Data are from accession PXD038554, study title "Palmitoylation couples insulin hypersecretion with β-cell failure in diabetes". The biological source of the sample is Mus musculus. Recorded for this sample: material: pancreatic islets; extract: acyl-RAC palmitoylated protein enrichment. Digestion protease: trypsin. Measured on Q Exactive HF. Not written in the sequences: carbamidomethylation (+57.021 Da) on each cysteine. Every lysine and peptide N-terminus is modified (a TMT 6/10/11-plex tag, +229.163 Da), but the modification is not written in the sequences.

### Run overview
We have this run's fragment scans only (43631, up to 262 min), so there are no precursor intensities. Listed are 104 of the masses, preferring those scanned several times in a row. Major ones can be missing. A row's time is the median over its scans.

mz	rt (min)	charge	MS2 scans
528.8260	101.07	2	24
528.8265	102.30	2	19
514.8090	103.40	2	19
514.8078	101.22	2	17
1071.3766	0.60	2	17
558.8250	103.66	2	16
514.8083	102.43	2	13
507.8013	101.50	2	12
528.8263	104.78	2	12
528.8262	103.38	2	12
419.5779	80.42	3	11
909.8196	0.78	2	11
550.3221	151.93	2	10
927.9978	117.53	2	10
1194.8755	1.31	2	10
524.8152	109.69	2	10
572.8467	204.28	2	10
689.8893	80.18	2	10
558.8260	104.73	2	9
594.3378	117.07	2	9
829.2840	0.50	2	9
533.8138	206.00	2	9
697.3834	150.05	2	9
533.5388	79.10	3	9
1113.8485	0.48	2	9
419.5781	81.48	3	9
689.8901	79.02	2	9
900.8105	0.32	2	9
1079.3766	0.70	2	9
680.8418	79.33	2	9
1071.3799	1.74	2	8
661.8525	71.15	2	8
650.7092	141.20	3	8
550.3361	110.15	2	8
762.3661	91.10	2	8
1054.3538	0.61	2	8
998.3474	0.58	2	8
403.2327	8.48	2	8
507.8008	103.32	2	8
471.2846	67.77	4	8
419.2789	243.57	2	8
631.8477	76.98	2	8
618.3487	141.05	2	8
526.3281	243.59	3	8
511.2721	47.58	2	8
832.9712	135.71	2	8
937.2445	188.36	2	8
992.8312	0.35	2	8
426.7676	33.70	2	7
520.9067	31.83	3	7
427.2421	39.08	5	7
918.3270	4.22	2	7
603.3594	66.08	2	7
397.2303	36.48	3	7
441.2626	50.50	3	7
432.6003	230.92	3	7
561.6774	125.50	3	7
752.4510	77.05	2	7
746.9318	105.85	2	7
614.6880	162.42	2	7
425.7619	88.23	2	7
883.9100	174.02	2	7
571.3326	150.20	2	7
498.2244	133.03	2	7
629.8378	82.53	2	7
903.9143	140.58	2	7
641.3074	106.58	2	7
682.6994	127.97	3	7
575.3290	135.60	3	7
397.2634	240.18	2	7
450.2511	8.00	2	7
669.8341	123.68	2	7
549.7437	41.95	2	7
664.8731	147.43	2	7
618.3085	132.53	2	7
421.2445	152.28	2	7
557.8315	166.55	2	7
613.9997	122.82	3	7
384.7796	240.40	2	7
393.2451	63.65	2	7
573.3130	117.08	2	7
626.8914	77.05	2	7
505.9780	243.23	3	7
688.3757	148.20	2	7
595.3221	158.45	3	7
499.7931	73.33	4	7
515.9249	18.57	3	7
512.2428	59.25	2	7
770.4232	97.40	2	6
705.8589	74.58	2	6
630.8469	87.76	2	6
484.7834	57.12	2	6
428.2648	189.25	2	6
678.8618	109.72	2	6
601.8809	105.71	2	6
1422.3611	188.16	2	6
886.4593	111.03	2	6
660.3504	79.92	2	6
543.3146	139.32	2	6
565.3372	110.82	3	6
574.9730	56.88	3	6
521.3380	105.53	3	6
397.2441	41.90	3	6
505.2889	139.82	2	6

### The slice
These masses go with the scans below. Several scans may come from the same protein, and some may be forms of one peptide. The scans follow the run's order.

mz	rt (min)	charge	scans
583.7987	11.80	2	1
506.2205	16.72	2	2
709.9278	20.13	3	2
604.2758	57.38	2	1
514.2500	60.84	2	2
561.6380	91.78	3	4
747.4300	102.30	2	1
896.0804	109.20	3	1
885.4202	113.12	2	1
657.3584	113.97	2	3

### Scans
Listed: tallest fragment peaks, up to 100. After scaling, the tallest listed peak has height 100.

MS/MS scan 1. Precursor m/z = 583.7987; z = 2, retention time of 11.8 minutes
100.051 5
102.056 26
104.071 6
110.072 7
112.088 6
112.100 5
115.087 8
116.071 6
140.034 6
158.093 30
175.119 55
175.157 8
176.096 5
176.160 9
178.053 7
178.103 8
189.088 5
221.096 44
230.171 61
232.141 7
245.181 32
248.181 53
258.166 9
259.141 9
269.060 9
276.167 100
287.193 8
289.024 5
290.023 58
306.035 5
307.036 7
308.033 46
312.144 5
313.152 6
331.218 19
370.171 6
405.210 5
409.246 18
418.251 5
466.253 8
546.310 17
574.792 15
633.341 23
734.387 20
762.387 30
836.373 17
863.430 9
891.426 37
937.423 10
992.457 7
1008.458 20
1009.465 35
Likeliest peptide: TSQSEETR, 99%
Fragment matches: 102.056 -> immonium E, 112.088 -> immonium R-NH3, 158.093 -> y(1)-NH3+, 175.119 -> y(1)+, 230.171 -> whole tag, 259.141 -> y(2)-NH3+, 276.167 -> y(2)+, 331.218 -> b(1)+, 405.210 -> y(3)+, 418.251 -> b(2)+, 546.310 -> b(3)+, 574.792 -> p-H2O++, 633.341 -> b(4)+, 734.387 -> a(5)+, 762.387 -> b(5)+, 836.373 -> y(7)+, 863.430 -> a(6)+, 891.426 -> b(6)+

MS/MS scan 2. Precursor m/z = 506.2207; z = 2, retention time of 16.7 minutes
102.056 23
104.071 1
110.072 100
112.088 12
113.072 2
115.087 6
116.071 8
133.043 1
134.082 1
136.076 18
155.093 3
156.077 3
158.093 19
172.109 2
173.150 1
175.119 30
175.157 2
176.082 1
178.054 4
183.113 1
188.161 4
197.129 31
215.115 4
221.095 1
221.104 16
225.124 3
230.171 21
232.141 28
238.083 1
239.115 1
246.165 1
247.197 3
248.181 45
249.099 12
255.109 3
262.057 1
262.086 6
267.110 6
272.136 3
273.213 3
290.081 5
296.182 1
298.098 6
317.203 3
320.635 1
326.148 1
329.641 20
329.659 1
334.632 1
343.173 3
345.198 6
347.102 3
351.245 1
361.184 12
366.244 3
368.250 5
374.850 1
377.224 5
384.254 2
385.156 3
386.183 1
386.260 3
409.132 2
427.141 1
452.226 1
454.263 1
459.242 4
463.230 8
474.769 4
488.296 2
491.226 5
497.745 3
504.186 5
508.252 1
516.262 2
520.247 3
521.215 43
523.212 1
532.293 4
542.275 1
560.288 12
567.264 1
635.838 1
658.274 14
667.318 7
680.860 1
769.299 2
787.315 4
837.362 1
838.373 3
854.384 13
Likeliest peptide: unknown

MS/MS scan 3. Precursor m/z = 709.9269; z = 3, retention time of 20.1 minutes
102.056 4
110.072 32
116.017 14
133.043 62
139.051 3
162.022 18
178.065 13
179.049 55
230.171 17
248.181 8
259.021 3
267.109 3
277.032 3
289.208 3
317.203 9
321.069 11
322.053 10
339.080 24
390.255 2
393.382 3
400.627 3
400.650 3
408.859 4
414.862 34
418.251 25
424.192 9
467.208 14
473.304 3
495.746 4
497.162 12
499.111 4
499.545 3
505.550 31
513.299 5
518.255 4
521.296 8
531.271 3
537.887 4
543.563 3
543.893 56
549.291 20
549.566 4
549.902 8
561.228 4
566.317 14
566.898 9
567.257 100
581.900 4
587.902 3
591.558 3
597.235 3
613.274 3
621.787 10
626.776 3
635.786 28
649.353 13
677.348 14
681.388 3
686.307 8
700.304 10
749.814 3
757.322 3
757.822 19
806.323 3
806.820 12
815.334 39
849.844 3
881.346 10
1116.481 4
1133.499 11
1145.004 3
Likeliest peptide: SRGPACCDHEDDCCC, 99%
Fragment matches: 102.056 -> immonium E, 110.072 -> immonium H, 133.043 -> immonium C(cam), 179.049 -> y(1)+, 230.171 -> whole tag, 267.109 -> internal-HE, 289.208 -> a(1)+, 317.203 -> b(1)+, 321.069 -> y(2)-H2O+, 339.080 -> y(2)+, 473.304 -> b(2)+, 497.162 -> internal-DHED, 499.111 -> y(3)+, 513.299 -> b(3)-NH3+, 567.257 -> b(8)++, 626.776 -> b(9)-H2O++, 635.786 -> b(9)++, 681.388 -> b(5)-NH3+, 700.304 -> b(10)++, 757.822 -> b(11)++, 806.323 -> b(12)-H2O++, 806.820 -> b(12)-NH3++, 815.334 -> b(12)++, 1116.481 -> b(8)-NH3+, 1133.499 -> b(8)+

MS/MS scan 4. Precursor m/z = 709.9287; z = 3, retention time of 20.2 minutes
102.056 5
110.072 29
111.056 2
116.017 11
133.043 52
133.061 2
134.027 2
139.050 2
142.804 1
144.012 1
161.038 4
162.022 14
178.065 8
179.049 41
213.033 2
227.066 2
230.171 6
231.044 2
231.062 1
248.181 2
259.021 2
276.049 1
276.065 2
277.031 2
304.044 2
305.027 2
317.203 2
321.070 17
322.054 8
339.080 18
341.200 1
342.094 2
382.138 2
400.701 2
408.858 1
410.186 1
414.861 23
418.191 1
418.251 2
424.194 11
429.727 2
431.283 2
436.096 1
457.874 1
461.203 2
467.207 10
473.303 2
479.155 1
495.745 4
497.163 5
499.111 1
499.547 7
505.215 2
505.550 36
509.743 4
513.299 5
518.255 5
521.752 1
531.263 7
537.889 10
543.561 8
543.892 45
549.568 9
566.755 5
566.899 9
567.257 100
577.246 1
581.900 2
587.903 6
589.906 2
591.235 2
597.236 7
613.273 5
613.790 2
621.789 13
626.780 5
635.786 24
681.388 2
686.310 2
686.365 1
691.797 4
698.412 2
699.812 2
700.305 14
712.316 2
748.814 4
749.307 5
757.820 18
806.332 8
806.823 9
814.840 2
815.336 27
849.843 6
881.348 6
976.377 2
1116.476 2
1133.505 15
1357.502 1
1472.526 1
Same precursor as scan 3 and at about the same time. Shared peaks include scan 3's b(8)++, b(9)++, b(10)++, b(11)++, b(12)++, y(1)+, y(2)+ and y(3)+.
Likeliest peptide: SRGPACCDHEDDCCC, 99%
Fragment matches: 102.056 -> immonium E, 110.072 -> immonium H, 133.043 -> immonium C(cam), 161.038 -> y(1)-H2O+, 179.049 -> y(1)+, 230.171 -> whole tag, 231.062 -> internal-DD, 276.065 -> internal-CD, 317.203 -> b(1)+, 321.070 -> y(2)-H2O+, 339.080 -> y(2)+, 341.200 -> b(5)-NH3++, 382.138 -> internal-DHE, 429.727 -> b(6)++, 436.096 -> internal-CCD, 473.303 -> b(2)+, 497.163 -> internal-DHED, 499.111 -> y(3)+, 509.743 -> b(7)++, 513.299 -> b(3)-NH3+, 567.257 -> b(8)++, 626.780 -> b(9)-H2O++, 635.786 -> b(9)++, 681.388 -> b(5)-NH3+, 691.797 -> b(10)-NH3++, 698.412 -> b(5)+, 700.305 -> b(10)++, 748.814 -> b(11)-H2O++, 749.307 -> b(11)-NH3++, 757.820 -> b(11)++, 806.332 -> b(12)-H2O++, 806.823 -> b(12)-NH3++, 815.336 -> b(12)++, 1116.476 -> b(8)-NH3+, 1133.505 -> b(8)+

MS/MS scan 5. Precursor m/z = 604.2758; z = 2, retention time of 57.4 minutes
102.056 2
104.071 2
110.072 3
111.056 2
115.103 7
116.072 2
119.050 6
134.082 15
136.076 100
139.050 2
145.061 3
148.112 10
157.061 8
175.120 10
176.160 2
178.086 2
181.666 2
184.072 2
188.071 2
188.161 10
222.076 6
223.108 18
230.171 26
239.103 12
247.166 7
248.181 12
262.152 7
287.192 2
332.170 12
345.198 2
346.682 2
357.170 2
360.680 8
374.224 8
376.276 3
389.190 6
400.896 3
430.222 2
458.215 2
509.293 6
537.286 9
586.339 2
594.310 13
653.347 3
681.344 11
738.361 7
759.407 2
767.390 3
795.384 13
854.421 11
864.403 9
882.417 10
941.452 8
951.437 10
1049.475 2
Likeliest peptide: GSYGSGGSSYG, 99%
Fragment matches: 136.076 -> immonium Y, 145.061 -> internal-GS, 230.171 -> whole tag, 239.103 -> y(2)+, 287.192 -> b(1)+, 374.224 -> b(2)+, 509.293 -> a(3)+, 537.286 -> b(3)+, 594.310 -> b(4)+, 653.347 -> a(5)+, 681.344 -> b(5)+, 738.361 -> b(6)+, 767.390 -> a(7)+, 795.384 -> b(7)+, 854.421 -> a(8)+, 864.403 -> b(8)-H2O+, 882.417 -> b(8)+, 951.437 -> b(9)-H2O+

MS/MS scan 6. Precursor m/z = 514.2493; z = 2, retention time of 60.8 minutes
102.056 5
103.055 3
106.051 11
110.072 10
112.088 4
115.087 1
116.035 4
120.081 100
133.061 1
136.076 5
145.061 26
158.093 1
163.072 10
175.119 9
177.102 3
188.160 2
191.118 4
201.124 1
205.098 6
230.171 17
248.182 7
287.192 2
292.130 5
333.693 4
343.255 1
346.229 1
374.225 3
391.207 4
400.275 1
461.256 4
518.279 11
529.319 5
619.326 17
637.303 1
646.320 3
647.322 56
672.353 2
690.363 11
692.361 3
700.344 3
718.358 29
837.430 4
Likeliest peptide: GSSGEAFGS, 99%
Fragment matches: 102.056 -> immonium E, 106.051 -> y(1)+, 120.081 -> immonium F, 145.061 -> y(2)-H2O+, 163.072 -> y(2)+, 177.102 -> internal-FG-CO, 205.098 -> internal-FG, 230.171 -> whole tag, 287.192 -> b(1)+, 292.130 -> y(3)-H2O+, 346.229 -> a(2)+, 374.225 -> b(2)+, 461.256 -> b(3)+, 518.279 -> b(4)+, 619.326 -> a(5)+, 647.322 -> b(5)+, 690.363 -> a(6)+, 700.344 -> b(6)-H2O+, 718.358 -> b(6)+

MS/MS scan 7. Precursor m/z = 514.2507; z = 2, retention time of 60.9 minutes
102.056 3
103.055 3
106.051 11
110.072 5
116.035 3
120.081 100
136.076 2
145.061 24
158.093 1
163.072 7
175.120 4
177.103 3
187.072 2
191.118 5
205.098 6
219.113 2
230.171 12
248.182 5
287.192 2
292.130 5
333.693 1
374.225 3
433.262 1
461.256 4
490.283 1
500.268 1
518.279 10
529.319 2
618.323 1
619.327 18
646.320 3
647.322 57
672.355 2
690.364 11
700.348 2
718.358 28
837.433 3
Same precursor as scan 6 and at about the same time. Shared peaks include that scan's b(1)+, b(2)+, b(3)+, b(4)+, b(5)+, b(6)+, y(1)+ and y(2)+.
Likeliest peptide: GSSGEAFGS, 99%
Fragment matches: 102.056 -> immonium E, 106.051 -> y(1)+, 120.081 -> immonium F, 145.061 -> y(2)-H2O+, 163.072 -> y(2)+, 177.103 -> internal-FG-CO, 187.072 -> internal-GE, 191.118 -> internal-AF-CO, 205.098 -> internal-FG, 219.113 -> internal-AF, 230.171 -> whole tag, 287.192 -> b(1)+, 292.130 -> y(3)-H2O+, 374.225 -> b(2)+, 433.262 -> a(3)+, 461.256 -> b(3)+, 490.283 -> a(4)+, 500.268 -> b(4)-H2O+, 518.279 -> b(4)+, 619.327 -> a(5)+, 647.322 -> b(5)+, 690.364 -> a(6)+, 700.348 -> b(6)-H2O+, 718.358 -> b(6)+

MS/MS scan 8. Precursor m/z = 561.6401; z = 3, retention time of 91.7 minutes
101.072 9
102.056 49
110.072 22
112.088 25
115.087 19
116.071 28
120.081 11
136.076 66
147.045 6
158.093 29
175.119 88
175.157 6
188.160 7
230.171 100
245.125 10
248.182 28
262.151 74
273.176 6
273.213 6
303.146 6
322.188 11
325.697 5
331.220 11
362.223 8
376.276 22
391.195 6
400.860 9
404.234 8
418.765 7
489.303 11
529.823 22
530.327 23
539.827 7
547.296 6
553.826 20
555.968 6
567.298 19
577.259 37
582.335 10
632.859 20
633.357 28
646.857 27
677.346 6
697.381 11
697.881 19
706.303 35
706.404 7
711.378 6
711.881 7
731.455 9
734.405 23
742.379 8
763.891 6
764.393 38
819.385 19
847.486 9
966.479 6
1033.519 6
Likeliest peptide: TYRTLLEGEESR, 99%
Fragment matches: 102.056 -> immonium E, 112.088 -> immonium R-NH3, 136.076 -> immonium Y, 158.093 -> y(1)-NH3+, 175.119 -> y(1)+, 230.171 -> whole tag, 245.125 -> y(2)-NH3+, 262.151 -> y(2)+, 325.697 -> b(3)++, 331.220 -> b(1)+, 391.195 -> y(3)+, 489.303 -> b(6)++, 553.826 -> b(7)++, 577.259 -> y(5)+, 582.335 -> b(8)++, 633.357 -> b(3)-NH3+, 646.857 -> b(9)++, 706.303 -> y(6)+, 711.378 -> b(10)++, 711.881 -> b(10)++ M+1, 734.405 -> b(4)-NH3+, 819.385 -> y(7)+, 847.486 -> b(5)-NH3+, 1033.519 -> y(9)+

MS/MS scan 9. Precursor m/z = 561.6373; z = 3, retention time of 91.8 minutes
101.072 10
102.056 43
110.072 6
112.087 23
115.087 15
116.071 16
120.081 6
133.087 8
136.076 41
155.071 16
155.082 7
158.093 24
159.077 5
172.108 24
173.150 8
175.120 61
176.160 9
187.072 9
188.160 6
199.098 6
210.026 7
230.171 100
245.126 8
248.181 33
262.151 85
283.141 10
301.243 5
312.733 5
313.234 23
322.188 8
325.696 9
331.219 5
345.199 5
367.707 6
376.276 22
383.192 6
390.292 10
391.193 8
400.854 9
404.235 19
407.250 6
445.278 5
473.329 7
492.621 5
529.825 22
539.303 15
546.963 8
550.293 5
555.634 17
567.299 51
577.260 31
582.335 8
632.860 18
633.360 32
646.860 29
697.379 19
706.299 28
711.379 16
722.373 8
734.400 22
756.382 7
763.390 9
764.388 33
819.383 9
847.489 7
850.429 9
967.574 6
The same precursor as scan 8 and at about the same time. Recurring here: that scan's b(9)++, b(10)++, y(1)+, y(2)+, y(3)+, y(5)+, y(6)+ and y(7)+.
Likeliest peptide: TYRTLLEGEESR, 99%
Fragment matches: 102.056 -> immonium E, 112.087 -> immonium R-NH3, 136.076 -> immonium Y, 158.093 -> y(1)-NH3+, 175.120 -> y(1)+, 230.171 -> whole tag, 245.126 -> y(2)-NH3+, 262.151 -> y(2)+, 325.696 -> b(3)++, 331.219 -> b(1)+, 367.707 -> b(4)-NH3++, 391.193 -> y(3)+, 555.634 -> p-H2O+++, 577.260 -> y(5)+, 582.335 -> b(8)++, 633.360 -> b(3)-NH3+, 646.860 -> b(9)++, 706.299 -> y(6)+, 711.379 -> b(10)++, 734.400 -> b(4)-NH3+, 819.383 -> y(7)+, 847.489 -> b(5)-NH3+

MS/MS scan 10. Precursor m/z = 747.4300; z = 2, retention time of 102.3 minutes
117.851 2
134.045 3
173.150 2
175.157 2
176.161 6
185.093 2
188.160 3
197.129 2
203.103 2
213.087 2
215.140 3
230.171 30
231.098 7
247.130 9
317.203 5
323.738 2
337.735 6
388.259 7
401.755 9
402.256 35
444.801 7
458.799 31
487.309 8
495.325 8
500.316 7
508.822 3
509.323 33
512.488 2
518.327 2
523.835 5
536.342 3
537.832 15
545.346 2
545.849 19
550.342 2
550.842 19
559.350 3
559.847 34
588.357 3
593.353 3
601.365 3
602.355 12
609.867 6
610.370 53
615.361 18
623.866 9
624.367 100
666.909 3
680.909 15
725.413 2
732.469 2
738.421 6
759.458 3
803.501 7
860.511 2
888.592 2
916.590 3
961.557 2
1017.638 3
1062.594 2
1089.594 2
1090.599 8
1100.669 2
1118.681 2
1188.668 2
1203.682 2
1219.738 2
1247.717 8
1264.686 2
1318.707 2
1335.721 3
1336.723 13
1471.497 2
Likeliest peptide: SKELTTEID, 99%
Fragment matches: 134.045 -> y(1)+, 185.093 -> internal-TT-H2O, 197.129 -> internal-LT-H2O, 203.103 -> internal-TT, 213.087 -> internal-TE-H2O, 215.140 -> internal-LT, 230.171 -> whole tag, 231.098 -> internal-TE, 247.130 -> y(2)+, 317.203 -> b(1)+, 458.799 -> b(4)++, 487.309 -> internal-KE, 500.316 -> b(5)-H2O++, 509.323 -> b(5)++, 550.842 -> b(6)-H2O++, 559.847 -> b(6)++, 615.361 -> b(7)-H2O++, 624.367 -> b(7)++, 680.909 -> b(8)++, 738.421 -> p-H2O++, 803.501 -> b(3)+, 888.592 -> a(4)+, 916.590 -> b(4)+, 1017.638 -> b(5)+, 1100.669 -> b(6)-H2O+, 1118.681 -> b(6)+

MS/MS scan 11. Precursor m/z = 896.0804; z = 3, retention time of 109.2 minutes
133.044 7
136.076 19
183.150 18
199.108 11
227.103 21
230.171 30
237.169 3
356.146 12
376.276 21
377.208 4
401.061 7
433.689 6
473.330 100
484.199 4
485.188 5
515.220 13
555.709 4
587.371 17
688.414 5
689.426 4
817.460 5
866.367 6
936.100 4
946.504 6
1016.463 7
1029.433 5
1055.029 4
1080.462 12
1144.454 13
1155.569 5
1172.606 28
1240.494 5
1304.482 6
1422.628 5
Likeliest peptide: M(ox)M(ox)NNNYDCPLPEEETNPK, 99%
Fragment matches: 133.044 -> immonium C(cam), 136.076 -> immonium Y, 199.108 -> internal-PE-CO, 227.103 -> internal-PE, 230.171 -> whole tag, 237.169 -> y(2)++, 356.146 -> internal-PEE, 376.276 -> y(1)+, 377.208 -> b(1)+, 473.330 -> y(2)+, 485.188 -> internal-PEEE, 587.371 -> y(3)+, 688.414 -> y(4)+, 817.460 -> y(5)+, 866.367 -> b(5)+, 946.504 -> y(6)+, 1016.463 -> y(15)-NH3++, 1029.433 -> b(6)+, 1080.462 -> b(7)-CH4SO+, 1144.454 -> b(7)+, 1155.569 -> y(8)-NH3+, 1172.606 -> y(8)+, 1240.494 -> b(8)-CH4SO+, 1304.482 -> b(8)+

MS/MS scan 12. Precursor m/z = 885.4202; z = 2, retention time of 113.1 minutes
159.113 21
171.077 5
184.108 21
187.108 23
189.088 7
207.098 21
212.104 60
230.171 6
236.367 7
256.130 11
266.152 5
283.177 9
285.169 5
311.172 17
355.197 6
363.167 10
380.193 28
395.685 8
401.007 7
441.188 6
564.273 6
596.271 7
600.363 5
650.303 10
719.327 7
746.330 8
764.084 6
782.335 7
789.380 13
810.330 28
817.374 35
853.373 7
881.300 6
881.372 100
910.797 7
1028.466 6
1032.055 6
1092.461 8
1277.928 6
Likeliest peptide: M(ox)SGECAPNVSVSVST, 90%
Fragment matches: 189.088 -> y(2)-H2O+, 207.098 -> y(2)+, 230.171 -> whole tag, 311.172 -> internal-PNV, 650.303 -> b(4)+, 746.330 -> b(5)-CH4SO+, 782.335 -> a(5)+, 810.330 -> b(5)+, 817.374 -> b(6)-CH4SO+, 853.373 -> a(6)+, 881.372 -> b(6)+, 1028.466 -> b(8)-CH4SO+, 1092.461 -> b(8)+

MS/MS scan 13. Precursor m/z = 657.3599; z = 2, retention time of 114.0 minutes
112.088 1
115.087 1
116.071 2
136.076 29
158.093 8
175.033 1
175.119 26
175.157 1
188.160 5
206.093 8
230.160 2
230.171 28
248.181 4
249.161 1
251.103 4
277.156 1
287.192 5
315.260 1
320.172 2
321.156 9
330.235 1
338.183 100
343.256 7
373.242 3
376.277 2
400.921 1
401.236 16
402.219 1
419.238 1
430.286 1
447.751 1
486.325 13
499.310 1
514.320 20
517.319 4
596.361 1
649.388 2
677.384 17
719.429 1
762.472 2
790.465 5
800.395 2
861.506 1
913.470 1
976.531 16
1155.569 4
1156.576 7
Likeliest peptide: GNIYLADYR, 99%
Fragment matches: 112.088 -> immonium R-NH3, 136.076 -> immonium Y, 158.093 -> y(1)-NH3+, 175.119 -> y(1)+, 230.171 -> whole tag, 249.161 -> internal-IY-CO, 277.156 -> internal-IY, 287.192 -> b(1)+, 320.172 -> y(2)-H2O+, 321.156 -> y(2)-NH3+, 338.183 -> y(2)+, 373.242 -> a(2)+, 401.236 -> b(2)+, 486.325 -> a(3)+, 514.320 -> b(3)+, 649.388 -> a(4)+, 677.384 -> b(4)+, 762.472 -> a(5)+, 790.465 -> b(5)+, 800.395 -> y(6)+, 861.506 -> b(6)+, 976.531 -> b(7)+

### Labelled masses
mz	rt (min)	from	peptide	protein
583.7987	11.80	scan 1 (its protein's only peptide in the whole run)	TSQSEETR	Camk2b (or a close relative) (rests on one peptide)
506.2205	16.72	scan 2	unknown	-
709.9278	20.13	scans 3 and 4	SRGPACCDHEDDCCC	-
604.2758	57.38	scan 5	GSYGSGGSSYG	-
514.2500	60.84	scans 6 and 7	GSSGEAFGS	-
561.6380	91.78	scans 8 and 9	TYRTLLEGEESR	-
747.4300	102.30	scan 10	SKELTTEID	-
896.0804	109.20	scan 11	M(ox)M(ox)NNNYDCPLPEEETNPK	-
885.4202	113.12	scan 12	M(ox)SGECAPNVSVSVST	-
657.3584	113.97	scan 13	GNIYLADYR	-